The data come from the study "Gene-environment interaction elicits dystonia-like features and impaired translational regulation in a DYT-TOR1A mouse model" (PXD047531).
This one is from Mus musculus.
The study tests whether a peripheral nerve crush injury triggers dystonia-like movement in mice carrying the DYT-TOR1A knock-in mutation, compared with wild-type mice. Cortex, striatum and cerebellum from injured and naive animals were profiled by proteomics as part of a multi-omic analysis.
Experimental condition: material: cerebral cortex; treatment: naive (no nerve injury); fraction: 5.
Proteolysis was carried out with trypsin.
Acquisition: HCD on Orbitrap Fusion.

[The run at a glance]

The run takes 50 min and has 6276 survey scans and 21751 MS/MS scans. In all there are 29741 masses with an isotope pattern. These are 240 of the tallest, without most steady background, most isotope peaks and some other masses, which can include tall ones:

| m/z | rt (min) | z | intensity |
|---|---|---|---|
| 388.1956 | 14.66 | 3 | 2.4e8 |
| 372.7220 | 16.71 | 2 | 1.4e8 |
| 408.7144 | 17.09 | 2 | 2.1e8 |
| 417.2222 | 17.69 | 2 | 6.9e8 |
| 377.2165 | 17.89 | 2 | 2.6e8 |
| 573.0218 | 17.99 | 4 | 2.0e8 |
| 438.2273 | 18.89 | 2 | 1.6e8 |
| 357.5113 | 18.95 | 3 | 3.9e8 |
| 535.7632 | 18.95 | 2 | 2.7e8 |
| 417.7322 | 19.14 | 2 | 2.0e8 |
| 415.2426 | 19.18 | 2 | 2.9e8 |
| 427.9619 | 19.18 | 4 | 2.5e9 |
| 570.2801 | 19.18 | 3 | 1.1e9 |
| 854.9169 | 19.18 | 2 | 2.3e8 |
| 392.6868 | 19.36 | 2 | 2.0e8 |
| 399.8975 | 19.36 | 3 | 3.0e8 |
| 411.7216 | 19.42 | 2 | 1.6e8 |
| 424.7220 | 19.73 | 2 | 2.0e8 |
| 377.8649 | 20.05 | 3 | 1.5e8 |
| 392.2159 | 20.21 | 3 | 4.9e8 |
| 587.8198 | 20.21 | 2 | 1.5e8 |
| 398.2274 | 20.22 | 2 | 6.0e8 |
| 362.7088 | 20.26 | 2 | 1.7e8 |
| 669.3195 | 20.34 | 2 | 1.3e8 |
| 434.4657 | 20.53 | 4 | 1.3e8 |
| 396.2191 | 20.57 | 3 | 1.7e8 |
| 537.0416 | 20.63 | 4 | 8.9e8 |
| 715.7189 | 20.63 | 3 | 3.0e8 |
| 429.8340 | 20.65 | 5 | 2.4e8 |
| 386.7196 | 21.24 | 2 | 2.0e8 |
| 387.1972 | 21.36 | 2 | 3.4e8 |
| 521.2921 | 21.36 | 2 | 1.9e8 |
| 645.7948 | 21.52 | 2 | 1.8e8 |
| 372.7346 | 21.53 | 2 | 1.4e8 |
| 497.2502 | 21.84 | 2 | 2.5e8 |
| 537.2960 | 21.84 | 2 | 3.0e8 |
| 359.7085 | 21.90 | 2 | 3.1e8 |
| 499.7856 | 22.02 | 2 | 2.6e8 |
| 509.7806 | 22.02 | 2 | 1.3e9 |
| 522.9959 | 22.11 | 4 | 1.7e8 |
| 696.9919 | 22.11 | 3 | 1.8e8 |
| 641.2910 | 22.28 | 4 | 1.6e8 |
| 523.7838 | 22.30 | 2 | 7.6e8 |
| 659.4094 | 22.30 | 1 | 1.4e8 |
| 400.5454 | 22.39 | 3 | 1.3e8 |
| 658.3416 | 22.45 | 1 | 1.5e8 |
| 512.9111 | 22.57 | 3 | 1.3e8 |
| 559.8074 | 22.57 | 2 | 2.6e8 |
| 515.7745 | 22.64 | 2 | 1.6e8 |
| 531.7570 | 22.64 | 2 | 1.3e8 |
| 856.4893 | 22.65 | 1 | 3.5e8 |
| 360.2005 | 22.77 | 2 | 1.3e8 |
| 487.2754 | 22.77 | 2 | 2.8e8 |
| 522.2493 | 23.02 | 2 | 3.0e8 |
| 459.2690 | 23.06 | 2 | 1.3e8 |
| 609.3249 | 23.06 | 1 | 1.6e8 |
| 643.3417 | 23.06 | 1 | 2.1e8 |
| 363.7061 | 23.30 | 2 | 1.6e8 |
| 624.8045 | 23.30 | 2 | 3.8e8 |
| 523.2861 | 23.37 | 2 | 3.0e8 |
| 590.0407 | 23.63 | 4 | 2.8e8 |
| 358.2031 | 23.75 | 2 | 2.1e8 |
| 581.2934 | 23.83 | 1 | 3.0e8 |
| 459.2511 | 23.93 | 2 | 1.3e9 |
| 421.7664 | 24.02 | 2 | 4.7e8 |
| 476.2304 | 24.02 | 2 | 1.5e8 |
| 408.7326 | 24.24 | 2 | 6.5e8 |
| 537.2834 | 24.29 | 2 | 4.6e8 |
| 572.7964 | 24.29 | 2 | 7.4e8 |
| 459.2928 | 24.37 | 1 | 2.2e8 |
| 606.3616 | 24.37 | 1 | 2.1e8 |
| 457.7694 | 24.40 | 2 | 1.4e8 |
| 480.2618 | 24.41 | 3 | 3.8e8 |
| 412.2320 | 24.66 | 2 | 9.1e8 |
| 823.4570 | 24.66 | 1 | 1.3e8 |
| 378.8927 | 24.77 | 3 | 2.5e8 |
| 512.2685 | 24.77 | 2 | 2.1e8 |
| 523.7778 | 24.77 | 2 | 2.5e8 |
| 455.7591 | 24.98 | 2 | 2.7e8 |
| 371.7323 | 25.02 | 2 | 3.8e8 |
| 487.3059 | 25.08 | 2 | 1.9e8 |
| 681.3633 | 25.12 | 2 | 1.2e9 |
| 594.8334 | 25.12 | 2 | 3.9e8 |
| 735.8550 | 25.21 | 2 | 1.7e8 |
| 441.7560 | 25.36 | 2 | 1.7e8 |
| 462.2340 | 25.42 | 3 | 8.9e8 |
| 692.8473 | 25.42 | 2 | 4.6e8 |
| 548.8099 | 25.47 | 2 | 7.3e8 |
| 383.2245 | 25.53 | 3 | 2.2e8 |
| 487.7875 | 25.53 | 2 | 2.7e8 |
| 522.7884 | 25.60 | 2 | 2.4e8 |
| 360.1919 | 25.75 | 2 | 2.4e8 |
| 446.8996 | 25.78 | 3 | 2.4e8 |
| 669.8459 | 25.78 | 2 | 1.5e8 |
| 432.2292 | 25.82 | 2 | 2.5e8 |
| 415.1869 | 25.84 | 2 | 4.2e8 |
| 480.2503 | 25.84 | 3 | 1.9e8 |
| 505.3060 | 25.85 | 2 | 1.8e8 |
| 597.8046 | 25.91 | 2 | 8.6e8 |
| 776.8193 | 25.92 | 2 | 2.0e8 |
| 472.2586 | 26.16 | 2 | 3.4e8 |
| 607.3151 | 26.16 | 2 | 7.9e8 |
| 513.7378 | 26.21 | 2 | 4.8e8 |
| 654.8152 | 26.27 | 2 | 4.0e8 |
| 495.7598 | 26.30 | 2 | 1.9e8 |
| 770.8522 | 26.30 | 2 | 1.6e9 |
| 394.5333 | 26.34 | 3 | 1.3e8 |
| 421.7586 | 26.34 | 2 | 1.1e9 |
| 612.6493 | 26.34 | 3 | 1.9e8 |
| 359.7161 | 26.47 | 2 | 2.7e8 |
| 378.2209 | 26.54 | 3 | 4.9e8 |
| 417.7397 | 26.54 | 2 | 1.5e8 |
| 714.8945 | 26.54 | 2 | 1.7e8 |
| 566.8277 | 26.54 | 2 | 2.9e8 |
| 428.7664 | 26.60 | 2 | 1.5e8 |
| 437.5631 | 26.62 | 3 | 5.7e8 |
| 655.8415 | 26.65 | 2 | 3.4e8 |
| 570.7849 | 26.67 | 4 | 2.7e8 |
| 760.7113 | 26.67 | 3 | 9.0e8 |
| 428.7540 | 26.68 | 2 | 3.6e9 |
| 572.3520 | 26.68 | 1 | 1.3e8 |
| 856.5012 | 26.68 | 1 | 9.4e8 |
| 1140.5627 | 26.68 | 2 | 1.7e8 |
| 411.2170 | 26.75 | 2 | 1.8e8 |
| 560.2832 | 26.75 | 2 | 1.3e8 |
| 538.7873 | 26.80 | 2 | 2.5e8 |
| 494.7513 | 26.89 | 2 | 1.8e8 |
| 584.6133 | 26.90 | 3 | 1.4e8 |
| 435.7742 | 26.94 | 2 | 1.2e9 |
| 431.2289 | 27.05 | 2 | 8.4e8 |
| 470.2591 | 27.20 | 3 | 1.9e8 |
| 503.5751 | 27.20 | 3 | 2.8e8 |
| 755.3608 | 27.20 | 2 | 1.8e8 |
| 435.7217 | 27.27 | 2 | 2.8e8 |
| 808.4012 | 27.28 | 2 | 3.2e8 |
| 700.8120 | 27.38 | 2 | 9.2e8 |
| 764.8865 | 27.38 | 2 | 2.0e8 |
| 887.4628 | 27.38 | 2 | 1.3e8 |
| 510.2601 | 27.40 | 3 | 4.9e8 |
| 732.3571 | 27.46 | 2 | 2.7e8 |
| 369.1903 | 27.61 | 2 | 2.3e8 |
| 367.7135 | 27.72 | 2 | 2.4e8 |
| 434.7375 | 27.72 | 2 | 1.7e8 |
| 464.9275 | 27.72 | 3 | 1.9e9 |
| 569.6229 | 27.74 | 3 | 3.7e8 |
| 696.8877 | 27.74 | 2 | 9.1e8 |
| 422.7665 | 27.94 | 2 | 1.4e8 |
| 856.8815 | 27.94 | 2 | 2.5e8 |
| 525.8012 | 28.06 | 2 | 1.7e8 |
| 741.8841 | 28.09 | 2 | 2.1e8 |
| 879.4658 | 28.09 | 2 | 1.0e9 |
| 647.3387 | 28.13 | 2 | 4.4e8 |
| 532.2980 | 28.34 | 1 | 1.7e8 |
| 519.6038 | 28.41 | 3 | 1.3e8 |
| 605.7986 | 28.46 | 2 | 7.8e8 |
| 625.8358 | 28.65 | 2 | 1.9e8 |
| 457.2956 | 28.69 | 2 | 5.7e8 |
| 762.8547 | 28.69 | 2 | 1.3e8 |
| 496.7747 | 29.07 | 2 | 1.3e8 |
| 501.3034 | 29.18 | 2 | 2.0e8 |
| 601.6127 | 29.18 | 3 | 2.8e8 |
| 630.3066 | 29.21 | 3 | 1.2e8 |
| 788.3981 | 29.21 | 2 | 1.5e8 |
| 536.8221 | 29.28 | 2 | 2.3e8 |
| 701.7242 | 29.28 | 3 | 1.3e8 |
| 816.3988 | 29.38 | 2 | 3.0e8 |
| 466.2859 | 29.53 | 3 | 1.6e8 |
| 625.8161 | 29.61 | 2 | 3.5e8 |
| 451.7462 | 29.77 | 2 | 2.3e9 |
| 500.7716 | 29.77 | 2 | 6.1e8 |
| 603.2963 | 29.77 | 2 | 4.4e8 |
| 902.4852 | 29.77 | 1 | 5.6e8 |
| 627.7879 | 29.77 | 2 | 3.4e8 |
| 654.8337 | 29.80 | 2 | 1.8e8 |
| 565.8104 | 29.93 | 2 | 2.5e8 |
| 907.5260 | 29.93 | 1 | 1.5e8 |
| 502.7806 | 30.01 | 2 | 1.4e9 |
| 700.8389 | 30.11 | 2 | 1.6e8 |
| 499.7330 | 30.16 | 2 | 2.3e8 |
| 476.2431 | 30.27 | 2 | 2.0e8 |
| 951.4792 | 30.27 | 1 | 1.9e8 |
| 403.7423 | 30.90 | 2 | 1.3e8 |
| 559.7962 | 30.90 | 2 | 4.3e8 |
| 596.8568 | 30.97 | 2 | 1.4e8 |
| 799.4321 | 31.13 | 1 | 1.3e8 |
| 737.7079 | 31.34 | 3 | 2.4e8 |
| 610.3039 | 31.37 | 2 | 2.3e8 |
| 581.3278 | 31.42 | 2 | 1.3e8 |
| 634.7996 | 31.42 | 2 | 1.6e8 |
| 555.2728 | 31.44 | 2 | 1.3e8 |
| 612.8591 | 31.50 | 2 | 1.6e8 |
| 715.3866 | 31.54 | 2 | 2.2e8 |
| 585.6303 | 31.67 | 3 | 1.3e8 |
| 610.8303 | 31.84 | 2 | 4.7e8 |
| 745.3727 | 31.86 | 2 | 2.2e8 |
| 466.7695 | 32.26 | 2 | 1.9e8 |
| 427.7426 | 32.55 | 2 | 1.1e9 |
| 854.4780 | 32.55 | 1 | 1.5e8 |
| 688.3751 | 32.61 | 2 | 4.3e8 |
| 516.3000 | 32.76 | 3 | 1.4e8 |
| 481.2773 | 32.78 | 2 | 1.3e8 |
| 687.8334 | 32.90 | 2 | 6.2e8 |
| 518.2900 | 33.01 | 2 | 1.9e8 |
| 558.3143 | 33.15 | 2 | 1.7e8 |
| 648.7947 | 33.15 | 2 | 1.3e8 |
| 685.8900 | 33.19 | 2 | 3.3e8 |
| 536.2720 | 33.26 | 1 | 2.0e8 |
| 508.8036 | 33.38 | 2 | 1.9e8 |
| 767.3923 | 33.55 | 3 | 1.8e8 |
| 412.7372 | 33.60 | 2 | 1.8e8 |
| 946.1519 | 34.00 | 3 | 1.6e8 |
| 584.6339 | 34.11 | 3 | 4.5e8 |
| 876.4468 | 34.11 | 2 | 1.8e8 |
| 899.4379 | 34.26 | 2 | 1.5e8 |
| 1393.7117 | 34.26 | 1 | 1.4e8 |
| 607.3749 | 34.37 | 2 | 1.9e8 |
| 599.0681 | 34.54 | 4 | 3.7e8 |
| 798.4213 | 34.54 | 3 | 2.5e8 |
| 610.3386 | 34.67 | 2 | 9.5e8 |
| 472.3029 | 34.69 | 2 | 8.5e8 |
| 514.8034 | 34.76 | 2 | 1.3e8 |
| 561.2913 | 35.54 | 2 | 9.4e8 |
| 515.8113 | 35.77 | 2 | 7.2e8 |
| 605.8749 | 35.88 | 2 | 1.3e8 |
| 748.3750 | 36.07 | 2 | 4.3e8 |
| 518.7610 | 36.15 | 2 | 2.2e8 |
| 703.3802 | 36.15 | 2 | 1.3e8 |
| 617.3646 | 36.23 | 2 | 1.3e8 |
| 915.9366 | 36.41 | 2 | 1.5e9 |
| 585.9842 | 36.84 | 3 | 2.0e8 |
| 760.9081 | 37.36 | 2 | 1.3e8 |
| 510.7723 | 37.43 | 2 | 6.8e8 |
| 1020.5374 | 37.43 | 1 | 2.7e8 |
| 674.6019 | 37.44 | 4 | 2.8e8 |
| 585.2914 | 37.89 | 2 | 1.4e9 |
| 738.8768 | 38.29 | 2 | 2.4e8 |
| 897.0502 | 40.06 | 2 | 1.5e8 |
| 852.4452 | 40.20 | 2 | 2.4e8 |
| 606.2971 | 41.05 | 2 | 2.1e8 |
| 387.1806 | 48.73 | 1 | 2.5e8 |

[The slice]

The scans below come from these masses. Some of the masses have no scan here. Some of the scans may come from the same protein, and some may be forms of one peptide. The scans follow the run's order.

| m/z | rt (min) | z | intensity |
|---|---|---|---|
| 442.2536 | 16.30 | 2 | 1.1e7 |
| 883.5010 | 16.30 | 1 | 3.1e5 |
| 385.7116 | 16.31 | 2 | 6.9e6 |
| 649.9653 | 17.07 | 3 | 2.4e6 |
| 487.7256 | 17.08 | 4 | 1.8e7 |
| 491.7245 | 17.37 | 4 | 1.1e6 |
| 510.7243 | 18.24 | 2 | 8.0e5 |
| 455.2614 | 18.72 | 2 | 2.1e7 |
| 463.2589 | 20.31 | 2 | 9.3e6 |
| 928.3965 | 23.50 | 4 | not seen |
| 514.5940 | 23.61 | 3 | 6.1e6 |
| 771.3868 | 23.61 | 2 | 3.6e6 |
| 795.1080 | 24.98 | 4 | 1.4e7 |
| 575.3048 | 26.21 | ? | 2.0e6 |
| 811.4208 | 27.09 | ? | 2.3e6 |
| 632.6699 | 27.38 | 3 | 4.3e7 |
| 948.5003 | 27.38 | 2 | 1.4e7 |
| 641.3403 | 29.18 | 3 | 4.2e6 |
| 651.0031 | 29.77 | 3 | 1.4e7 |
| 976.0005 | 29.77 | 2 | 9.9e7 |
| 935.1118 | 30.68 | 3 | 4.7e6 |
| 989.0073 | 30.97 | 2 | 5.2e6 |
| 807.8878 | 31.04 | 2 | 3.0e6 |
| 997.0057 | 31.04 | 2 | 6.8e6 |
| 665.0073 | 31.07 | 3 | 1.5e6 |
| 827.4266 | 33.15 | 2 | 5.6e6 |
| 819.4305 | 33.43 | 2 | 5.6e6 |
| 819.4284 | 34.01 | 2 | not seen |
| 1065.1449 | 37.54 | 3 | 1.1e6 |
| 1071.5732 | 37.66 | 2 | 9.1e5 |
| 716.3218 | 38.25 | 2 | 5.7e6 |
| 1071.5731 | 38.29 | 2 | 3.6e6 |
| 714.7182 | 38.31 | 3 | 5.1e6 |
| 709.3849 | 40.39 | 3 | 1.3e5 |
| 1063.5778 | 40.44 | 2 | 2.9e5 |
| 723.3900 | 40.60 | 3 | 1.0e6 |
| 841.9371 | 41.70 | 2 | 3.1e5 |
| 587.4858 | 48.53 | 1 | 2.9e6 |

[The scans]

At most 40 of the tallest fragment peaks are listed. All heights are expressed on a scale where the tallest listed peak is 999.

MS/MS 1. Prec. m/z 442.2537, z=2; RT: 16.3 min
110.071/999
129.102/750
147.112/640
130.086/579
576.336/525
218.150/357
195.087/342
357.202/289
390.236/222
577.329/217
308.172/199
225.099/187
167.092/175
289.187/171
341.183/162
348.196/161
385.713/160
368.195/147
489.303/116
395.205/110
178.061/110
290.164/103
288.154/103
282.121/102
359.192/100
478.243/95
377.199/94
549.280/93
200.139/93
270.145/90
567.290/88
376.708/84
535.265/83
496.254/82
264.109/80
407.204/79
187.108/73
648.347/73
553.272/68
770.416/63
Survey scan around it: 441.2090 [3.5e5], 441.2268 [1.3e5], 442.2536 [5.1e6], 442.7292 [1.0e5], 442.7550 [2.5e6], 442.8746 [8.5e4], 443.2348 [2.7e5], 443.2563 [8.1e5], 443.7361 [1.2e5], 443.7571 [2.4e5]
Matched peaks: imm(H) 110.071, y1-18 129.102, y1-17 130.086, y1 147.112, internal GH-28 167.092, y4-17^2 187.108, internal GH 195.087, y2-18 200.139, y2 218.150, internal HS 225.099, internal GHS-18 264.109, internal SVT-18 270.145, internal GHS 282.121, internal SVT 288.154, y3 289.187, b3-18 290.164, b3 308.172, y7-18^2 348.196, y7^2 357.202, internal SVTA 359.192, y8-18^2 376.708, y8^2 385.713, y4 390.236, b4 395.205, y5 489.303, y6 576.336, b7-18 648.347, y8 770.416
Peptide call: LGHSVTAAK
Confidence: confident, 99%
Next best: none close
From: Sideroflexin-3 (Sfxn3, Q91V61)

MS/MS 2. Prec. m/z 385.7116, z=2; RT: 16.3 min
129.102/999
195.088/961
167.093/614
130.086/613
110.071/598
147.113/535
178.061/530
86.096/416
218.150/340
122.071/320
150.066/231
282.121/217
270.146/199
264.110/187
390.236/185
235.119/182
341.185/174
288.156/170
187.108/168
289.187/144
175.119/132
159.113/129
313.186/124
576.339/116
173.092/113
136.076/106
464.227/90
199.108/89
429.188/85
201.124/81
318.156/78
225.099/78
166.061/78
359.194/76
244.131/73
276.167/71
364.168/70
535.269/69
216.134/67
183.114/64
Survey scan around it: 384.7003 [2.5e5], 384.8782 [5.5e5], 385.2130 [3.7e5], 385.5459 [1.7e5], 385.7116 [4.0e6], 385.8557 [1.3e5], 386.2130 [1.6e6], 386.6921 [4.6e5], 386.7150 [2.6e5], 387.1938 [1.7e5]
Relative to scan 1, this peptide measures about 113.08 Da lighter. The two peak together, so the shorter may have broken off the longer in the ion source. The peaks in common include that scan's y1, y2, y3, y4 and y6. Moved by the same mass: that scan's b3 to 195.088 (b2 here), b4 to 282.121 (b3 here).
Matched peaks: imm(H) 110.071, y1-18 129.102, y1-17 130.086, y1 147.113, a2 167.093, internal TA 173.092, y4-17^2 187.108, b2 195.088, y2-17 201.124, y2 218.150, internal HS 225.099, internal TAA 244.131, b3-18 264.110, internal SVT-18 270.146, b3 282.121, internal SVT 288.156, y3 289.187, internal SVTA 359.194, y4 390.236, b5-18 464.227, b6-18 535.269, y6 576.339
Peptide call: GHSVTAAK
Confidence: confident, 99%
Next best: none close
From: Sideroflexin-3 (Sfxn3, Q91V61)

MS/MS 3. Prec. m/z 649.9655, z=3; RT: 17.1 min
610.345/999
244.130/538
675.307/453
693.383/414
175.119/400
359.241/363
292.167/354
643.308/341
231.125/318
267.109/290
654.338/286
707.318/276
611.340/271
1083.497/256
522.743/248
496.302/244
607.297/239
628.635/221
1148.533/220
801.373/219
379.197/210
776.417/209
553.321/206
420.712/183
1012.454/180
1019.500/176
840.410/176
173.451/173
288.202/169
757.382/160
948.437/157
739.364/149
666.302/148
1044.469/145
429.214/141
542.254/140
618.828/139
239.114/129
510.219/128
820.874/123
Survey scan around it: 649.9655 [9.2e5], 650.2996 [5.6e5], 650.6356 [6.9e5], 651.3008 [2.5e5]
Matched peaks: y1 175.119, internal HE-28 239.114, b3 244.130, internal HE 267.109, y2 288.202, internal YK 292.167, y3 359.241, y7^2 379.197, y4 496.302, y9^2 510.219, b10^2 522.743, y5 553.321, y6 610.345, prec-64^3 628.635, b6-18 654.338, y7-64 693.383, y7 757.382, b7 801.373, y8-64 840.410, b10 1044.469, y11-64 1083.497
Peptide call: SGVYKHEAGDM[Oxidation]M[Oxidation]GGHAIR
Confidence: confident, 99%
Next best: none close
From: Cathepsin B (Ctsb, P10605)

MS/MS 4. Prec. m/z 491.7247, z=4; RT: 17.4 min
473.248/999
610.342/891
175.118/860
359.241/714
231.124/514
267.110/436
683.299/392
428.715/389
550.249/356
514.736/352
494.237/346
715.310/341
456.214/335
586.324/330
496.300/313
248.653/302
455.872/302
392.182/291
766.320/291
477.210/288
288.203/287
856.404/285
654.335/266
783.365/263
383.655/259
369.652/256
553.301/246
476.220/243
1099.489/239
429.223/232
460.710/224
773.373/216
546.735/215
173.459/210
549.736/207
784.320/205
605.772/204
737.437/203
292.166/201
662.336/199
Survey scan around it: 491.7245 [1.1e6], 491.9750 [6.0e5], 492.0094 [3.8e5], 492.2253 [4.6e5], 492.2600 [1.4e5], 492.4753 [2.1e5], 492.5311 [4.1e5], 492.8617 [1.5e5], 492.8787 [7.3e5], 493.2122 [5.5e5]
Against scan 3, this peptide measures about 16.00 Da heavier. Shared peaks include scan 3's y1, y2, y3, y4 and y6. Shifted by that mass: that scan's y7 to 773.373.
Matched peaks: y1 175.118, y4^2 248.653, internal HE 267.110, y2 288.203, internal YK 292.166, y3 359.241, internal YKH 429.223, y8^2 460.710, y13^3 477.210, y4 496.300, y10-64^2 514.736, y10^2 546.735, y6 610.342, b6-18 654.335, y13-64^2 683.299, y13^2 715.310, y7 773.373
Peptide call: SGVYKHEAGDM[Oxidation]M[Dioxidation]GGHAIR
Confidence: fairly confident, 90%
Next best: none close
From: Cathepsin B (Ctsb, P10605)

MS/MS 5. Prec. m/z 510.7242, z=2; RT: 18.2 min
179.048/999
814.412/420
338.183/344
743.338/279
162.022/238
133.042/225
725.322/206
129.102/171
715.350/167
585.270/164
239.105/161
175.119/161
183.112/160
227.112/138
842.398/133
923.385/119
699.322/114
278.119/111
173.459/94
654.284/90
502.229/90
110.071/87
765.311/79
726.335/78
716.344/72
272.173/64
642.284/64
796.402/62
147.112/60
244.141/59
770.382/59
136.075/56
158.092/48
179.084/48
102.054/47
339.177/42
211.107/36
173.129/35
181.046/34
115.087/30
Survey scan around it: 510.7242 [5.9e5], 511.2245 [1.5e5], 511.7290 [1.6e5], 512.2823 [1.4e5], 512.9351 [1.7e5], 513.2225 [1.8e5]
Matched peaks: none made
Peptide call: unidentified

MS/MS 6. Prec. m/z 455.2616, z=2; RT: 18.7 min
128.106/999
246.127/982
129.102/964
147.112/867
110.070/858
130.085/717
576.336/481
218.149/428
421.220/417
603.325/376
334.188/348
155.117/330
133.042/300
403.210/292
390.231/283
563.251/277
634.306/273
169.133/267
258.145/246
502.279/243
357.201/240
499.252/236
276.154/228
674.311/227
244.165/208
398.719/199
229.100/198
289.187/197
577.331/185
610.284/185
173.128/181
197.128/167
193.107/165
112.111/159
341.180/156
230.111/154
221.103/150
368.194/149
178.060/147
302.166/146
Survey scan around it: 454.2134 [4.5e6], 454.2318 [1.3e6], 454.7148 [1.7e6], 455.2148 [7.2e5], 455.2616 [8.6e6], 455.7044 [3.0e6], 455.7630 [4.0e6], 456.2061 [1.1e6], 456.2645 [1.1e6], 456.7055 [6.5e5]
Relative to scan 1, the neutral mass is about 26.02 Da heavier. Recurring here: scan 1's y1, y2, y3, y4, y6 and y7^2. Moved by the same mass: scan 1's b3 to 334.188, b4 to 421.220.
Matched peaks: imm(H) 110.070, a1 112.111, y1-18 129.102, y1-17 130.085, y1 147.112, a2 169.133, b2 197.128, y2 218.149, y3 289.187, b6-18^2 302.166, b3 334.188, y7^2 357.201, y4 390.231, b4-18 403.210, b4 421.220, b5-18 502.279, y6 576.336, b6-18 603.325
Peptide call: [Delta:H(2)C(2)]-LGHSVTAAK
Confidence: fairly confident, 90%
Next best: none close
From: Sideroflexin-3 (Sfxn3, Q91V61)

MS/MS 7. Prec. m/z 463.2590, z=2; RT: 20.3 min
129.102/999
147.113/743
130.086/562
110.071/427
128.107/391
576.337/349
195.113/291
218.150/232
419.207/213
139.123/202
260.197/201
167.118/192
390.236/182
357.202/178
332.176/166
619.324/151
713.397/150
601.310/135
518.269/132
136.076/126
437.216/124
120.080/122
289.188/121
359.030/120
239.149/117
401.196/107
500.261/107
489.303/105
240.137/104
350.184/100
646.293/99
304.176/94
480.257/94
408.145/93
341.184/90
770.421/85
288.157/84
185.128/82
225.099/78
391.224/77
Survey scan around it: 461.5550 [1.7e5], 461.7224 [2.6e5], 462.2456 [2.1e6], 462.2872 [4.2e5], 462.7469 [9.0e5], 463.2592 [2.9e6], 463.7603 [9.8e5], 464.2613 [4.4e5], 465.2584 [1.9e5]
Compared with scan 1, this peptide measures about 42.01 Da heavier. Shared peaks include scan 1's y1, y2, y3, y4, y5, y6, y7^2 and y8. Moved by the same mass: that scan's b3 to 350.184, b4 to 437.216.
Matched peaks: imm(H) 110.071, a1 128.107, y1-18 129.102, y1-17 130.086, y1 147.113, a2 185.128, b2-18 195.113, y2 218.150, internal HS 225.099, internal SVT 288.157, y3 289.188, b3-18 332.176, b3 350.184, y7^2 357.202, y4 390.236, b4-18 419.207, b4 437.216, y5 489.303, b5-18 518.269, y6 576.337, b6-18 619.324, y7 713.397, y8 770.421
Peptide call: [Acetyl]-LGHSVTAAK
Confidence: fairly confident, 90%
Next best: none close
From: Sideroflexin-3 (Sfxn3, Q91V61)

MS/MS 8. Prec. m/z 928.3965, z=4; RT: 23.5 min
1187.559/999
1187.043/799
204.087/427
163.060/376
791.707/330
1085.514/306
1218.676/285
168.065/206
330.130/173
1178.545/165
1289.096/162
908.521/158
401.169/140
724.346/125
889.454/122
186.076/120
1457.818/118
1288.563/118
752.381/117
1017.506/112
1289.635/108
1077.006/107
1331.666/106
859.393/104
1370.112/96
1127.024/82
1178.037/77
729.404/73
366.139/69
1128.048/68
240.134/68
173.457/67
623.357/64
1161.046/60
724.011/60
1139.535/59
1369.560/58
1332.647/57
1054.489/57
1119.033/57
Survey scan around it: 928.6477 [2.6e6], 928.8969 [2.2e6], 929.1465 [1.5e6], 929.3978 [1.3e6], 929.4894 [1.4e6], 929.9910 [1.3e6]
Matched peaks: ox HexNAc-2H2O 168.065, ox HexNAc-H2O 186.076, ox HexNAc 204.087, ox HexHexNAc 366.139, y5 623.357, Y0^3 724.011, b6 724.346, y6 752.381, Y1^3 791.707, Y2^3 859.393, y7 889.454, y8 1017.506, Y0^2 1085.514, Y1^2 1187.043, y11 1331.666
Peptide call: HEN[Glycan:HexNAc2Hex7]NTKDNSIQHEFSLTR
Confidence: fairly confident, 90%
Next best: none close
From: Thy-1 membrane glycoprotein (Thy1, P01831)

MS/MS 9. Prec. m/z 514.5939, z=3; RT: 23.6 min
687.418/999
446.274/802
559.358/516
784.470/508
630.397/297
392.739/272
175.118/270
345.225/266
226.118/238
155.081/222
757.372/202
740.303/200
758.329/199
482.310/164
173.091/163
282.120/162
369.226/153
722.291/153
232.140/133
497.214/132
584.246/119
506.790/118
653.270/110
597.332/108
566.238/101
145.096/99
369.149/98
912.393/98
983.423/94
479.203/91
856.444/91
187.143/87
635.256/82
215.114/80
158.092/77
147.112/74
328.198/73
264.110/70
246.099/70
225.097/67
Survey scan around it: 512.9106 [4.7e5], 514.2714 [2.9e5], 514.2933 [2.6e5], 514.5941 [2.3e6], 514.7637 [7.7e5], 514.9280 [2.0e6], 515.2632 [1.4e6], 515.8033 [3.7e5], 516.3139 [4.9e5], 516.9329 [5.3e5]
Matched peaks: internal PG 155.081, y1-17 158.092, y1 175.118, y2-17 215.114, internal SH 225.097, internal PGA 226.118, y2 232.140, b3-18 264.110, b3 282.120, y3-17 328.198, y3 345.225, b4 369.149, y8^2 392.739, y4 446.274, b5-18 479.203, b5 497.214, y5 559.358, b6-18 566.238, b6 584.246, y6 630.397, b7-18 653.270, y7 687.418, b8-18 740.303, y8 784.470, b10 912.393, b11 983.423
Peptide call: GSHSQSSSPGALTLGR
Confidence: confident, 99%
Next best: none close
From: Synapsin-1 (Syn1, O88935)

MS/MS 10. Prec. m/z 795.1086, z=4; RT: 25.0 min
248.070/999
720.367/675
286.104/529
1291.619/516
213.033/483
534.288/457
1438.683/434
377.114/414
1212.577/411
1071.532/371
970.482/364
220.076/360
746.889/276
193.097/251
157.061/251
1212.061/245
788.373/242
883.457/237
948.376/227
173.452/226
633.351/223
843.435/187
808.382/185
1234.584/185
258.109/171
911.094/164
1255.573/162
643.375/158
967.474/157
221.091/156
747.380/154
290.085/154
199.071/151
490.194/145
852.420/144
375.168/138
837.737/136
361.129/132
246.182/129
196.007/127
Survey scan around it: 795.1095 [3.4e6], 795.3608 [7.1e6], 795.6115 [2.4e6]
Matched peaks: internal GY-28 193.097, a2 220.076, internal GY 221.091, y2 246.182, b2 248.070, internal EAG 258.109, b3 377.114, y5 534.288, y6 633.351, y14^2 788.373, y21^3 808.382, y15^2 852.420, y8 883.457, y9 970.482, y10 1071.532, y21^2 1212.061, y11 1234.584, y22^2 1255.573, y12 1291.619, y13 1438.683
Peptide call: SC[Carbamidomethyl]EAGYSPSYKEDKHFGYTSYSVSNSVK
Confidence: confident, 99%
Next best: none close
From: Cathepsin B (Ctsb, P10605)

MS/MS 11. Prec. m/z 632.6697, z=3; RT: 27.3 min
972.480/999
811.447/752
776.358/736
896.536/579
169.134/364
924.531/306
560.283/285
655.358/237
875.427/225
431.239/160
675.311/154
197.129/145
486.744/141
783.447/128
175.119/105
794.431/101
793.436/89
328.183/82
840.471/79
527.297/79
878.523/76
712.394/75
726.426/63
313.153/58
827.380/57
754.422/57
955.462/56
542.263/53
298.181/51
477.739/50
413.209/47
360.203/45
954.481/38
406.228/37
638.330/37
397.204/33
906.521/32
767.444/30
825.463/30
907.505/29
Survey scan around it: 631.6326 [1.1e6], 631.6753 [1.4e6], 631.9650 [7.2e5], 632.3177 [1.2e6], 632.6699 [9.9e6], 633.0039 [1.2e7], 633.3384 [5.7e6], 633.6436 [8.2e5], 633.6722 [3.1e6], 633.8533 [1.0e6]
Matched peaks: internal PV-28 169.134, y1 175.119, internal PV 197.129, b5^2 328.183, y3 360.203, b7^2 406.228, internal PVTD 413.209, y4 431.239, y9-18^2 477.739, y9^2 486.744, b4 527.297, y5 560.283, b5-17 638.330, b5 655.358, y6 675.311, a6 726.426, b6 754.422, y7 776.358, a7 783.447, b7-18 793.436, b7 811.447, y8 875.427, a8 896.536, b8-18 906.521, b8-17 907.505, b8 924.531, y9-17 955.462, y9 972.480
Peptide call: QRELQVGIPVTDEAGQR
Confidence: confident, 99%
Next best: none close
From: Sideroflexin-3 (Sfxn3, Q91V61)

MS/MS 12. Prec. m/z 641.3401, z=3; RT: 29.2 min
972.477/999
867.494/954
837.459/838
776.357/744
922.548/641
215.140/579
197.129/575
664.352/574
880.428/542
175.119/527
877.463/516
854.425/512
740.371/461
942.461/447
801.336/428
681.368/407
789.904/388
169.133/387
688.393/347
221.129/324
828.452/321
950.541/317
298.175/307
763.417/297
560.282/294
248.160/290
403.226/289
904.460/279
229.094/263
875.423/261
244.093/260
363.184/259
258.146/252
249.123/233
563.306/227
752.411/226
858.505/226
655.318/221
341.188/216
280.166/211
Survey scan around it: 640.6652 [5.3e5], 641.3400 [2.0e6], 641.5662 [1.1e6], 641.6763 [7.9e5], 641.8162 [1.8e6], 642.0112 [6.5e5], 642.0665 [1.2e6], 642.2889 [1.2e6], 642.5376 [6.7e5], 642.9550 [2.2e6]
Matched peaks: y1 175.119, internal PVT-18 280.166, internal PVT 298.175, b5^2 341.188, y5 560.282, b5 681.368, b6-17 763.417, y7 776.357, b7 837.459, y8 875.423, a8 922.548, b8 950.541, y9 972.477
Peptide call: [Delta:H(2)C(2)]-QRELQVGIPVTDEAGQR
Confidence: doubtful, 30%
Next best: none close
From: Sideroflexin-3 (Sfxn3, Q91V61), if the peptide is right

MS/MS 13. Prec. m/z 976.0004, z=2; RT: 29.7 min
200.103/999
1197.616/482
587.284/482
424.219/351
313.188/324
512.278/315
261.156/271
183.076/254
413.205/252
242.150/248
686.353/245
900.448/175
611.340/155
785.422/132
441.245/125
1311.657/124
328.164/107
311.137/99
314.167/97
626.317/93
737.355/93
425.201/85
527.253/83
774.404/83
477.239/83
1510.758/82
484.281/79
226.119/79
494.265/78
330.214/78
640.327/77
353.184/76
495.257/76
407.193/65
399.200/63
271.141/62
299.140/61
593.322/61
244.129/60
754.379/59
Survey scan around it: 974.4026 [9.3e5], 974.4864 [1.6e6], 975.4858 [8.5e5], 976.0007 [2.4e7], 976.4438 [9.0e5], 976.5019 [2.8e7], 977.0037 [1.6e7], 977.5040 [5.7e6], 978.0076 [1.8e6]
Matched peaks: b2-17 183.076, b2 200.103, internal QI 242.150, y2-17 244.129, y2 261.156, b3 313.188, internal QAQ 328.164, y3-17 407.193, internal PSID 413.205, y3 424.219, b4 441.245, internal DVVY 477.239, b5-17 495.257, b5 512.278, y4 587.284, internal PSIDVV 611.340, y5 686.353, b7-17 737.355, b7 754.379, y6 785.422, y7 900.448, y10 1197.616, y11 1311.657, y13 1510.758
Peptide call: AQIQAQNPSIDVVYYNK
Confidence: confident, 99%
Next best: none close
From: Sideroflexin-3 (Sfxn3, Q91V61)

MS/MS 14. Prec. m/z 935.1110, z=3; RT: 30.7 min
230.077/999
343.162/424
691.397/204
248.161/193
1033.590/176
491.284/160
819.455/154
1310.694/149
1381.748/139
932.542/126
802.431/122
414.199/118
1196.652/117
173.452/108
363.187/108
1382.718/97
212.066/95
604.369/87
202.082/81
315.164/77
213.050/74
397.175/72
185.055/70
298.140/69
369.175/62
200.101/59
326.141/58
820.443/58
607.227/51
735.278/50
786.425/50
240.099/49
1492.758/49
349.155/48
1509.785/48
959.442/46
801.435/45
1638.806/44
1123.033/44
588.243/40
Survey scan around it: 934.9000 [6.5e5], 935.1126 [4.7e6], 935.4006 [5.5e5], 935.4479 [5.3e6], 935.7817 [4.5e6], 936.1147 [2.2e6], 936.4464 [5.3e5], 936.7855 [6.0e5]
Matched peaks: internal AQ 200.101, a2 202.082, b2-18 212.066, b2-17 213.050, b2 230.077, y2 248.161, a3 315.164, b3 343.162, y3 363.187, b4-17 397.175, b4 414.199, y4 491.284, y5 604.369, y6 691.397, y7-18 801.435, y7-17 802.431, y7 819.455, y8 932.542, y9 1033.590, y19-17^2 1123.033, y10 1196.652, y11 1310.694, y12 1381.748, y13-17 1492.758, y13 1509.785
Peptide call: DNLAQQSFNM[Oxidation]EQANYTIQSLKDTK
Confidence: confident, 99%
Next best: none close
From: Charged multivesicular body protein 5 (Chmp5, Q9D7S9)

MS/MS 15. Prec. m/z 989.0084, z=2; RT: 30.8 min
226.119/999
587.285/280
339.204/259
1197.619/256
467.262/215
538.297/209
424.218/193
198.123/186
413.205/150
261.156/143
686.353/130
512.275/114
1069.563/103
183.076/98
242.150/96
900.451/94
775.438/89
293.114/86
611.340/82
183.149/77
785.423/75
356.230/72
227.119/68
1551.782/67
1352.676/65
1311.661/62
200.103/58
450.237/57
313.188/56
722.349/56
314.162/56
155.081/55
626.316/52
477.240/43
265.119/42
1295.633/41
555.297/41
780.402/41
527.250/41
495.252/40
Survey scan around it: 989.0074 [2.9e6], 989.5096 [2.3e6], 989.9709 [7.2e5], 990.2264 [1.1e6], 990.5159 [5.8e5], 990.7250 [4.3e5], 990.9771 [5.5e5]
Compared with scan 13, the neutral mass is about 26.02 Da heavier. Shared peaks include scan 13's y2, y3, y4, y5, y6, y7, y10 and y11. Moved by the same mass: scan 13's b2 to 226.119, b3 to 339.204, b4 to 467.262, b5 to 538.297, b7 to 780.402.
Matched peaks: a2 198.123, internal QA 200.103, b2 226.119, internal QI 242.150, y2 261.156, internal IQA 313.188, b3 339.204, internal PSID 413.205, y3 424.218, b4-17 450.237, b4 467.262, internal PSIDV 512.275, b5 538.297, y4 587.285, internal PSIDVV 611.340, y5 686.353, b7 780.402, y6 785.423, y7 900.451, y10 1197.619, y11 1311.661
Peptide call: [Delta:H(2)C(2)]-AQIQAQNPSIDVVYYNK
Confidence: fairly confident, 85%
Next best: none close
From: Sideroflexin-3 (Sfxn3, Q91V61)

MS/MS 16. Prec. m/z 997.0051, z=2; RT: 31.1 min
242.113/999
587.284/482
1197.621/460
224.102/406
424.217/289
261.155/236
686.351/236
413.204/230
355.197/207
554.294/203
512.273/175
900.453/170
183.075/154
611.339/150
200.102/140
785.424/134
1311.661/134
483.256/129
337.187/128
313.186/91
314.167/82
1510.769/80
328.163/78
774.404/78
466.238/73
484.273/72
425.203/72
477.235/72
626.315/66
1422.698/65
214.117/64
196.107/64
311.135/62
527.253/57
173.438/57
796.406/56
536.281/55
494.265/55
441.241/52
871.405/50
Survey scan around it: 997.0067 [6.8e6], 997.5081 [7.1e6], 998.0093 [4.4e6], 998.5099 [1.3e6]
Relative to scan 13, this peptide measures about 42.01 Da heavier. Shared peaks include scan 13's y3, y4, y5, y6, y7, y10, y11 and y13. Shifted by that mass: that scan's b2 to 242.113, b3 to 355.197, b4 to 483.256, b5 to 554.294, b7 to 796.406.
Matched peaks: internal QA 200.102, a2 214.117, b2-18 224.102, b2 242.113, y2 261.155, internal IQA 313.186, internal QAQ 328.163, b3-18 337.187, b3 355.197, internal PSID 413.204, y3 424.217, b4-17 466.238, internal DVVY 477.235, b4 483.256, internal PSIDV 512.273, b5-18 536.281, b5 554.294, y4 587.284, internal PSIDVV 611.339, y5 686.351, y6 785.424, b7 796.406, y7 900.453, y10 1197.621, y11 1311.661, y12-17 1422.698, y13 1510.769
Peptide call: [Acetyl]-AQIQAQNPSIDVVYYNK
Confidence: leaning, 70%
Next best: none close
From: Sideroflexin-3 (Sfxn3, Q91V61), if the peptide is right

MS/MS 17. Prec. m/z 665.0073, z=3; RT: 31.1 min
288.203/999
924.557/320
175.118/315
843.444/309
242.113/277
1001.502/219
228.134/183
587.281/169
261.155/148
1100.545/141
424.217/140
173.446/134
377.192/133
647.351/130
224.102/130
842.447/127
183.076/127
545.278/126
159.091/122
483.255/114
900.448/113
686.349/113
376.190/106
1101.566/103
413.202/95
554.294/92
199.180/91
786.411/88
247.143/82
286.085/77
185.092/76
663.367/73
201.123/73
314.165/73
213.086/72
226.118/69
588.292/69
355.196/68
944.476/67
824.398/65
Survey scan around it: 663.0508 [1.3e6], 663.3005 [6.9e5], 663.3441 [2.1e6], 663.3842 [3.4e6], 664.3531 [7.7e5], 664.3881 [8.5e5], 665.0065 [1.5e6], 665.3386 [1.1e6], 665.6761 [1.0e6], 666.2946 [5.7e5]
Relative to scan 13, the neutral mass is about 42.01 Da heavier. The peaks in common include that scan's y2, y3, y4, y5 and y7. Moved by the same mass: that scan's b2 to 242.113, b3 to 355.196, b4 to 483.255, b5 to 554.294.
Matched peaks: b2-18 224.102, b2 242.113, y2 261.155, b3 355.196, internal PSID 413.202, y3 424.217, b4 483.255, b5 554.294, y4 587.281, y5 686.349, y7 900.448
Peptide call: [Acetyl]-AQIQAQNPSIDVVYYNK
Confidence: fairly confident, 85%
Next best: none close
From: Sideroflexin-3 (Sfxn3, Q91V61)

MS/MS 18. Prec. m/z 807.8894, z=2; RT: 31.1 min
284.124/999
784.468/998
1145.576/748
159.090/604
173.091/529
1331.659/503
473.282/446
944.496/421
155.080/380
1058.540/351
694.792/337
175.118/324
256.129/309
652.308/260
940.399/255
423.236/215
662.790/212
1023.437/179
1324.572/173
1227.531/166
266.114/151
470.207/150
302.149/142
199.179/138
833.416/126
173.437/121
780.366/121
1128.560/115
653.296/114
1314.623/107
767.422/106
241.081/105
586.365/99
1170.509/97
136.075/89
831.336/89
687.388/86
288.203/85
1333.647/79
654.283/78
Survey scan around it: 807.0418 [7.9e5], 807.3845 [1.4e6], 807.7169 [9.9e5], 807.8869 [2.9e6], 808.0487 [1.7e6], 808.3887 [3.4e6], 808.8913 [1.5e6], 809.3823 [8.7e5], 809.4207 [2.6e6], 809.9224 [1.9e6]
Matched peaks: imm(W) 159.090, y1 175.118, a2 256.129, b2-18 266.114, b2 284.124, y2 288.203, b3 470.207, y4 473.282, y5 586.365, y7 784.468, y8 944.496, y9 1058.540, y10 1145.576, y11-17 1314.623, y11 1331.659
Peptide call: [Delta:H(2)C(2)]-EQWSNC[Carbamidomethyl]PTIGQIR
Confidence: fairly confident, 85%
Next best: none close
From: Cathepsin B (Ctsb, P10605)

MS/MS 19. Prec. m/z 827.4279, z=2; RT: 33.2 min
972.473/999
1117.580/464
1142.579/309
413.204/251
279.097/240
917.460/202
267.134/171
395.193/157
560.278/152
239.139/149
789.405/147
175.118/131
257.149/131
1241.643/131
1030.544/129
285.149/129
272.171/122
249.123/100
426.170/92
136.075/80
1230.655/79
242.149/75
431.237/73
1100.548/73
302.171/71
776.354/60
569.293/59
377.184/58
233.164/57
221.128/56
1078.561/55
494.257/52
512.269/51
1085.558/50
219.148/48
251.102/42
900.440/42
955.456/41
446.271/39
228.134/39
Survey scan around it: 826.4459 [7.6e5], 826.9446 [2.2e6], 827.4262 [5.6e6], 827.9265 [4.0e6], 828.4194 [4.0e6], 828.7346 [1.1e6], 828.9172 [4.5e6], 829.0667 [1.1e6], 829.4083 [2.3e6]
Compared with scan 11, the neutral mass is about 242.15 Da lighter. Shared peaks include that scan's y1, y4, y5, y7 and y9. Shifted by that mass: that scan's b4 to 285.149 (b2 here), b5 to 413.204 (b3 here), b6 to 512.269 (b4 here), b7 to 569.293 (b5 here).
Matched peaks: y1 175.118, internal QV 228.134, internal LQ 242.149, a2 257.149, b2-18 267.134, b2 285.149, b3-18 395.193, b3 413.204, y4 431.237, b4-18 494.257, b4 512.269, y5 560.278, b5 569.293, y7 776.354, y9-17 955.456, y9 972.473, y10 1085.558, y11 1142.579, y12 1241.643
Peptide call: [Acetyl]-ELQVGIPVTDEAGQR
Confidence: leaning, 70%
Next best: none close
From: Sideroflexin-3 (Sfxn3, Q91V61), if the peptide is right

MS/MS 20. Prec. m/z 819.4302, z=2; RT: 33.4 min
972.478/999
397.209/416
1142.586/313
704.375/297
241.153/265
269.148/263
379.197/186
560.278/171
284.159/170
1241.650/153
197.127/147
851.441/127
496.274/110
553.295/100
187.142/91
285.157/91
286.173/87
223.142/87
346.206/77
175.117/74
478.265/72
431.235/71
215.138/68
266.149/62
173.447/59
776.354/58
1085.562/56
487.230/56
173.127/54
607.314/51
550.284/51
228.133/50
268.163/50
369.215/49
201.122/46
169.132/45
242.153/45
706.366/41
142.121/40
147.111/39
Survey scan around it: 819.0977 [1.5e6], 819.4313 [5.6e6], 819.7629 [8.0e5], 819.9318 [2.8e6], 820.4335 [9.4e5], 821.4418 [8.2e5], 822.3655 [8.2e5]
Relative to scan 11, this peptide measures about 258.14 Da lighter. The peaks in common include that scan's y1, y4, y5, y7 and y9. Shifted by that mass: scan 11's b4 to 269.148 (b2 here), b5 to 397.209 (b3 here), b6 to 496.274 (b4 here), b7 to 553.295 (b5 here).
Matched peaks: internal PV-28 169.132, internal VT-28 173.127, y1 175.117, internal PV 197.127, internal VT 201.122, internal QV 228.133, a2 241.153, b2 269.148, internal QVG 285.157, a3 369.215, b3-18 379.197, b3 397.209, y4 431.235, b4-18 478.265, b4 496.274, b5 553.295, y5 560.278, y7 776.354, y9 972.478, y10 1085.562, y11 1142.586, y12 1241.650
Peptide call: [Delta:H(2)C(2)]-ELQVGIPVTDEAGQR
Confidence: fairly confident, 85%
Next best: none close
From: Sideroflexin-3 (Sfxn3, Q91V61)

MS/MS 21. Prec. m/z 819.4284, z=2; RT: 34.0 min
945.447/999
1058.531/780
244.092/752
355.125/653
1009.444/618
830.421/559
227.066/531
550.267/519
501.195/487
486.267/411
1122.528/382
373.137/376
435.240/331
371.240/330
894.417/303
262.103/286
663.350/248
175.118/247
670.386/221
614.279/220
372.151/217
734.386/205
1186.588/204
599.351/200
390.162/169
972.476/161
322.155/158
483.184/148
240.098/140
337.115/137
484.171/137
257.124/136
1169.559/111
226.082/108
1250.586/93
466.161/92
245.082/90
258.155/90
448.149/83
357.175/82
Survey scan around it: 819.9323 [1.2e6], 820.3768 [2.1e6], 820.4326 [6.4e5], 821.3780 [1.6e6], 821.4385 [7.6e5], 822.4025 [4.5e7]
Matched peaks: none made
Peptide call: none found

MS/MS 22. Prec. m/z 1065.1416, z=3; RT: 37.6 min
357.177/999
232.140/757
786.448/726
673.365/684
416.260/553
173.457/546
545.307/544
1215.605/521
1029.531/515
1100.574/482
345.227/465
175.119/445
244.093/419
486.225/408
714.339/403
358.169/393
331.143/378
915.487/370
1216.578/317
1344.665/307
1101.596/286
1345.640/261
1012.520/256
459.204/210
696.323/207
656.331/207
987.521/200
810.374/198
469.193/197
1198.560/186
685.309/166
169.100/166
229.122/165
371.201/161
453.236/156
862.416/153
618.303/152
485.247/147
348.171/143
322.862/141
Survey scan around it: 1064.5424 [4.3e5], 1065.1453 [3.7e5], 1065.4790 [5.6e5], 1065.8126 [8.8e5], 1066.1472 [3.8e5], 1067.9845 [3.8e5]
Matched peaks: y1 175.119, b2 229.122, y2 232.140, internal DQ 244.093, y3 345.227, b3 357.177, y4 416.260, b4-17 453.236, y5 545.307, y6-17 656.331, y6 673.365, b6-18 696.323, b6 714.339, y7 786.448, b7-17 810.374, y8 915.487, y9-17 1012.520, y9 1029.531, y10 1100.574, b10 1198.560, y11 1215.605, y12 1344.665
Peptide call: IDQIEDLQDQLEDM[Oxidation]M[Oxidation]EDANEIQEALGR
Confidence: confident, 99%
Next best: none close
From: Charged multivesicular body protein 5 (Chmp5, Q9D7S9)

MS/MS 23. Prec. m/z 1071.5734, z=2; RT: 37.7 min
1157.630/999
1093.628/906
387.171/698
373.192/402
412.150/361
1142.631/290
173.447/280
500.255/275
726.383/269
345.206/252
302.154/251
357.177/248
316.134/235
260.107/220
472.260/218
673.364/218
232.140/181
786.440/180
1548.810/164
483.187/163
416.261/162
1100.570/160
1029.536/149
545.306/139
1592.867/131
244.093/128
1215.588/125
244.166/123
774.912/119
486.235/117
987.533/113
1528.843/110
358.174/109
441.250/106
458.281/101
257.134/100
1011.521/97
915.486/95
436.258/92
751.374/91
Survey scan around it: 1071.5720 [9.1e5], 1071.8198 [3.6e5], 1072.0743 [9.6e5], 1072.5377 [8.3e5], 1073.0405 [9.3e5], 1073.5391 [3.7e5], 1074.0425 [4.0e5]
Matched peaks: b3 302.154, b4 373.192, y6 751.374, y10-64 1093.628, y10 1157.630, y15-64 1592.867
Peptide call: IGMAIPAM[Oxidation]AIPPVIM[Oxidation]NTLEK
Confidence: tentative, 60%
Next best: none close
From: Sideroflexin-3 (Sfxn3, Q91V61), if the peptide is right

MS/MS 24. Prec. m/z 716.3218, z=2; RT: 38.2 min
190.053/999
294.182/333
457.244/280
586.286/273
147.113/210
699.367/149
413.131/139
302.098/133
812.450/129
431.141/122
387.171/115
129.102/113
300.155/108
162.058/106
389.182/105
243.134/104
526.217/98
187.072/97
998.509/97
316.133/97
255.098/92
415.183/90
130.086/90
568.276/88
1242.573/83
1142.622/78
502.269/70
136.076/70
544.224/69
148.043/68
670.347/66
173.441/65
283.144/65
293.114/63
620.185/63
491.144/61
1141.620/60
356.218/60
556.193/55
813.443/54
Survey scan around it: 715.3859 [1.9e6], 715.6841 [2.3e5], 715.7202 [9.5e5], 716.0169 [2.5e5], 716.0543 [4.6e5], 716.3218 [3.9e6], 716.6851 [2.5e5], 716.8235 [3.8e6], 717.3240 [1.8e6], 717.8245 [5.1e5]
Matched peaks: y1-18 129.102, y1-17 130.086, imm(Y) 136.076, y1 147.113, a1 162.058, internal GE 187.072, b1 190.053, internal EL 243.134, b2-64 255.098, internal EY 293.114, y2 294.182, internal GEL 300.155, internal EDG 302.098, internal ELI 356.218, internal DGEL 415.183, internal EDGE 431.141, y3 457.244, b4 491.144, y4-18 568.276, y4 586.286, b5 620.185, y5 699.367, y6 812.450, y8 998.509, y10 1242.573
Peptide call: [Acetyl]-M[Oxidation]EDGELIEYFK
Confidence: confident, 99%
Next best: none close
From: Translation initiation factor eIF2B subunit alpha (Eif2b1, Q99LC8)

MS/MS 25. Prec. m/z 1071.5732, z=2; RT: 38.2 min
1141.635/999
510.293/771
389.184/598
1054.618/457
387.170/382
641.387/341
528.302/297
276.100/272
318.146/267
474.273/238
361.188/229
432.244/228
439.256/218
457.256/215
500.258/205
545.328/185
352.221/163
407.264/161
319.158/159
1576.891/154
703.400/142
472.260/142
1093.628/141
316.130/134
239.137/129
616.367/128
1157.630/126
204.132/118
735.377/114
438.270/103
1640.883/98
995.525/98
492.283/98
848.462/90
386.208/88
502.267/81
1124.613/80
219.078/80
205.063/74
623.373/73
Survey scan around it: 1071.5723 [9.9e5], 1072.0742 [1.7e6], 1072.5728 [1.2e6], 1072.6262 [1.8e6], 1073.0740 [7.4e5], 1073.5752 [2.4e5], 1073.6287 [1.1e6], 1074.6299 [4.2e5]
Matched peaks: b3 318.146, internal PAM[Oxidation]A 387.170, b4 389.184, internal IPPV 407.264, b5-64 438.270, internal PAM[Oxidation]AI 500.258, b5 502.267, y6 735.377, y7 848.462, y10-17 1124.613, y10 1141.635, y15-64 1576.891, y15 1640.883
Peptide call: IGM[Oxidation]AIPAM[Oxidation]AIPPVIMNTLEK
Confidence: fairly confident, 90%
Next best: none close
From: Sideroflexin-3 (Sfxn3, Q91V61)

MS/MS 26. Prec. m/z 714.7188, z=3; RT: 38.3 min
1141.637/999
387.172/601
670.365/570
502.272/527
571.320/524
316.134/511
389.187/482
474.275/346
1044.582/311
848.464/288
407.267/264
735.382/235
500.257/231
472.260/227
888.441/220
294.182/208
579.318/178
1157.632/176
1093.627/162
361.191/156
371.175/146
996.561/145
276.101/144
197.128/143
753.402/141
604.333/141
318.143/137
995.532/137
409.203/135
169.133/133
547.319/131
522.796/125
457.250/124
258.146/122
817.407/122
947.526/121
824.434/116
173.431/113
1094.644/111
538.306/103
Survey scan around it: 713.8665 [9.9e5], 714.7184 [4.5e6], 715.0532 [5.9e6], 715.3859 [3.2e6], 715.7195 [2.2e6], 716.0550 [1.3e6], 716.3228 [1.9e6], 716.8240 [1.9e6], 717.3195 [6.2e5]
The same neutral mass as scan 25, in a different charge state and at about the same time. The peaks in common include that scan's b4, b5, y6, y7 and y10.
Matched peaks: internal PV-28 169.133, internal PV 197.128, y2-18 258.146, internal GM[Oxidation]A 276.101, internal PPV 294.182, internal PAM[Oxidation] 316.134, a4 361.191, b4-18 371.175, internal PAM[Oxidation]A 387.172, b4 389.187, internal IPPV 407.267, y8^2 474.275, internal PAM[Oxidation]AI 500.257, b5 502.272, y9^2 522.796, internal PPVIM 538.306, y10^2 571.320, y5 604.333, b7 670.365, y6 735.382, b8-64 753.402, b8 817.407, b9-64 824.434, y7 848.464, b9 888.441, y8 947.526, y9 1044.582, y10 1141.637
Peptide call: IGM[Oxidation]AIPAM[Oxidation]AIPPVIMNTLEK
Confidence: confident, 99%
Next best: none close
From: Sideroflexin-3 (Sfxn3, Q91V61)

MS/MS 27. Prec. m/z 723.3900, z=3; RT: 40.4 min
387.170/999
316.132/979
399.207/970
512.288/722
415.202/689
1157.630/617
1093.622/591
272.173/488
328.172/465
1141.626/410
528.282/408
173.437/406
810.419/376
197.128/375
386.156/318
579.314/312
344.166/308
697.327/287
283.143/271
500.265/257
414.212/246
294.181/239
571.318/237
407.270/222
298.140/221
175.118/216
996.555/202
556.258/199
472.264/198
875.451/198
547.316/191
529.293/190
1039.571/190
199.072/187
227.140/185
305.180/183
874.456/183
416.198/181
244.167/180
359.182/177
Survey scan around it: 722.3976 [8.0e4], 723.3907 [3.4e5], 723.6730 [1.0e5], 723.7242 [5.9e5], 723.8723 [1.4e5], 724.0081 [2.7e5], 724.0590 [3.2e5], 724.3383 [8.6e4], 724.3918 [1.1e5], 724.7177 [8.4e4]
Matched peaks: b3 344.166, b4 415.202, b5 528.282, y10-64^2 547.316, y10^2 579.314, y10-64 1093.622, y10 1157.630
Peptide call: [Acetyl]-IGMAIPAMAIPPVIM[Oxidation]NTLEK
Confidence: doubtful, 30%
Next best: [Acetyl]-IGMAIPAM[Oxidation]AIPPVIMNTLEK (doubtful, 5%)
From: Sideroflexin-3 (Sfxn3, Q91V61), if the peptide is right

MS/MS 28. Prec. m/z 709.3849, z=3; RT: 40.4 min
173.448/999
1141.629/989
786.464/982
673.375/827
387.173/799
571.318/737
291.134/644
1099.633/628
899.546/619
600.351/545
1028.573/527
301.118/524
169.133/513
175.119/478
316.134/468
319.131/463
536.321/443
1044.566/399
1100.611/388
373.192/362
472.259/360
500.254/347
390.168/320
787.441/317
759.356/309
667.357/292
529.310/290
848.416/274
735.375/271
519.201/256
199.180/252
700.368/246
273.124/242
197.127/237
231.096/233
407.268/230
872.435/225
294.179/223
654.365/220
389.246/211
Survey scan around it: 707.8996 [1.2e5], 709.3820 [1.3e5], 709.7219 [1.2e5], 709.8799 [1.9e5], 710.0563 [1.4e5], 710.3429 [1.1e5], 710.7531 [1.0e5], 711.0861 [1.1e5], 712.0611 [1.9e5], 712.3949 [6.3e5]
Against scan 25, this peptide measures about 16.00 Da lighter. The peaks in common include that scan's y6 and y10. Moved by the same mass: that scan's b4 to 373.192.
Matched peaks: b4 373.192, y3 389.246, y10^2 571.318, b7 654.365, y6 735.375, b9 872.435, y9 1044.566, y10 1141.629
Peptide call: IGMAIPAM[Oxidation]AIPPVIMNTLEK
Confidence: fairly confident, 90%
Next best: none close
From: Sideroflexin-3 (Sfxn3, Q91V61)

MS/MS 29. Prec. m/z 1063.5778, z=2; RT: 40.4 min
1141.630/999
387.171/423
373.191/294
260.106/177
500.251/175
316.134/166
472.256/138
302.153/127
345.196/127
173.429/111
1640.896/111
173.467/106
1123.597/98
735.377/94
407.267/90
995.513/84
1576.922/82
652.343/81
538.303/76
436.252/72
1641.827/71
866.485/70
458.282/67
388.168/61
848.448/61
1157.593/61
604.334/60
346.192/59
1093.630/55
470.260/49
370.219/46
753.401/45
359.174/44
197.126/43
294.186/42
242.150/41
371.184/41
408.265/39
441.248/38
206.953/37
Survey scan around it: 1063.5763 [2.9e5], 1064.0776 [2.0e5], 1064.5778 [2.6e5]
Same neutral mass as scan 28, in a different charge state and at about the same time. Shared peaks include that scan's b4, y6 and y10.
Matched peaks: internal GMA 260.106, b3 302.153, internal PAM[Oxidation] 316.134, a4 345.196, internal IMN 359.174, b4 373.191, internal PAM[Oxidation]A 387.171, internal IPPV 407.267, internal PAM[Oxidation]AI 500.251, internal PPVIM 538.303, y5 604.334, y6 735.377, y7 848.448, y10-18 1123.597, y10 1141.630, y15 1640.896
Peptide call: IGMAIPAM[Oxidation]AIPPVIMNTLEK
Confidence: fairly confident, 90%
Next best: none close
From: Sideroflexin-3 (Sfxn3, Q91V61)

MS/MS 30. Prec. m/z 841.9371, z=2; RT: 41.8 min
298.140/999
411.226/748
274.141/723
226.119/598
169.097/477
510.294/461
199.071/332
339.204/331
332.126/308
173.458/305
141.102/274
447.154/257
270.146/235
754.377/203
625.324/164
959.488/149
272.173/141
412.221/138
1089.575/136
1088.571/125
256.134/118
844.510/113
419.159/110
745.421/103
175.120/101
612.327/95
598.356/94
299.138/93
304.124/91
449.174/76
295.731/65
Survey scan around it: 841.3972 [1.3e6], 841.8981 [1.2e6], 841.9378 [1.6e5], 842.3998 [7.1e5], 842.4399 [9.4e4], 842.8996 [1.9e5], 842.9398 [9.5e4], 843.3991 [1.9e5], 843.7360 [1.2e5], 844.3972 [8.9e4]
Matched peaks: internal PA-28 141.102, internal PA 169.097, b2 199.071, internal PQ 226.119, a3 270.146, y3 274.141, b3 298.140, internal LPQ 339.204, b4 411.226, b5 510.294, y6 612.327, b6 625.324
Peptide call: [Delta:H(2)C(2)]-DGVLVDEFGLPQIPAS
Confidence: tentative, 40%
Next best: none close
From: Charged multivesicular body protein 5 (Chmp5, Q9D7S9), if the peptide is right

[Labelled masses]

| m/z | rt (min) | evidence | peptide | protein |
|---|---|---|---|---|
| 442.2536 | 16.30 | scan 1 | LGHSVTAAK | Sfxn3 |
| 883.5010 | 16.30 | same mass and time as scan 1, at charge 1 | LGHSVTAAK | Sfxn3 |
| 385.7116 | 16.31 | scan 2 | GHSVTAAK | Sfxn3 |
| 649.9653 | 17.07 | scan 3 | SGVYKHEAGDM[Oxidation]M[Oxidation]GGHAIR | Ctsb |
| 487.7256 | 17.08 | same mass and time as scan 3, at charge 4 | SGVYKHEAGDM[Oxidation]M[Oxidation]GGHAIR | Ctsb |
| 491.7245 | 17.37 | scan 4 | SGVYKHEAGDM[Oxidation]M[Dioxidation]GGHAIR | Ctsb |
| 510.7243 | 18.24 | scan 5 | not assigned | - |
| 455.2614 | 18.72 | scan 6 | [Delta:H(2)C(2)]-LGHSVTAAK | Sfxn3 |
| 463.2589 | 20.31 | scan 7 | [Acetyl]-LGHSVTAAK | Sfxn3 |
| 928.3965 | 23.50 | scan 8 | HEN[Glycan:HexNAc2Hex7]NTKDNSIQHEFSLTR | Thy1 |
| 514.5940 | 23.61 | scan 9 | GSHSQSSSPGALTLGR | Syn1 |
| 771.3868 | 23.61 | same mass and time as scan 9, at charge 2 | GSHSQSSSPGALTLGR | Syn1 |
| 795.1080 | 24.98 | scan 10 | SC[Carbamidomethyl]EAGYSPSYKEDKHFGYTSYSVSNSVK | Ctsb |
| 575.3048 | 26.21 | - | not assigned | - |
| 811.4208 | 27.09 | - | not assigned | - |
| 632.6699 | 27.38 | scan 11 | QRELQVGIPVTDEAGQR | Sfxn3 |
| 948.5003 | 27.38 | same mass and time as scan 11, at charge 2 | QRELQVGIPVTDEAGQR | Sfxn3 |
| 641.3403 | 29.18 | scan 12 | [Delta:H(2)C(2)]-QRELQVGIPVTDEAGQR (only a guess) | Sfxn3, if the peptide is right |
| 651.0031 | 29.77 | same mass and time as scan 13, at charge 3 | AQIQAQNPSIDVVYYNK | Sfxn3 |
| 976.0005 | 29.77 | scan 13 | AQIQAQNPSIDVVYYNK | Sfxn3 |
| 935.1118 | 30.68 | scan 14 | DNLAQQSFNM[Oxidation]EQANYTIQSLKDTK | Chmp5 |
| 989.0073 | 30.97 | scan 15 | [Delta:H(2)C(2)]-AQIQAQNPSIDVVYYNK | Sfxn3 |
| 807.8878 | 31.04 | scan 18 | [Delta:H(2)C(2)]-EQWSNC[Carbamidomethyl]PTIGQIR | Ctsb |
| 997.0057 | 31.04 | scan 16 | [Acetyl]-AQIQAQNPSIDVVYYNK (uncertain) | Sfxn3, if the peptide is right |
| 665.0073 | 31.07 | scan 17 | [Acetyl]-AQIQAQNPSIDVVYYNK | Sfxn3 |
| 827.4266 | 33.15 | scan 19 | [Acetyl]-ELQVGIPVTDEAGQR (uncertain) | Sfxn3, if the peptide is right |
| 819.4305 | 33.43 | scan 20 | [Delta:H(2)C(2)]-ELQVGIPVTDEAGQR | Sfxn3 |
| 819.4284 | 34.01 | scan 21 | not assigned | - |
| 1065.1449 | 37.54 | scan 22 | IDQIEDLQDQLEDM[Oxidation]M[Oxidation]EDANEIQEALGR | Chmp5 |
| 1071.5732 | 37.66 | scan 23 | IGMAIPAM[Oxidation]AIPPVIM[Oxidation]NTLEK (uncertain) | Sfxn3, if the peptide is right |
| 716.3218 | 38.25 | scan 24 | [Acetyl]-M[Oxidation]EDGELIEYFK | Eif2b1 |
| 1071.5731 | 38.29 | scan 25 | IGM[Oxidation]AIPAM[Oxidation]AIPPVIMNTLEK | Sfxn3 |
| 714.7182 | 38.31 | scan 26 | IGM[Oxidation]AIPAM[Oxidation]AIPPVIMNTLEK | Sfxn3 |
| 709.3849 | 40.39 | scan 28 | IGMAIPAM[Oxidation]AIPPVIMNTLEK | Sfxn3 |
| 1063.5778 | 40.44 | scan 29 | IGMAIPAM[Oxidation]AIPPVIMNTLEK | Sfxn3 |
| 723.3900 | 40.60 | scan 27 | [Acetyl]-IGMAIPAMAIPPVIM[Oxidation]NTLEK (only a guess) | Sfxn3, if the peptide is right |
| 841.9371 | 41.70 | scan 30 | [Delta:H(2)C(2)]-DGVLVDEFGLPQIPAS (only a guess) | Chmp5, if the peptide is right |
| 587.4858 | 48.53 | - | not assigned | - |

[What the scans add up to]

- Scans 1, 2, 6, 7, 11, 13, 15, 17, 20, 25, 26, 28 and 29: 6 peptides of Sideroflexin-3 (Sfxn3, Q91V61). These scans cover residues 197-222, 233-252 and 303-319 of its 321 residues. Scans 12, 16, 19, 23 and 27 may belong here too.
- Scans 3, 4, 10 and 18: 3 peptides of Cathepsin B (Ctsb, P10605). These scans cover residues 88-100, 210-237 and 264-281 of its 339 residues.
- Scans 14 and 22: 2 peptides of Charged multivesicular body protein 5 (Chmp5, Q9D7S9). These scans cover residues 80-103 and 125-151 of its 219 residues. Scan 30 may belong here too.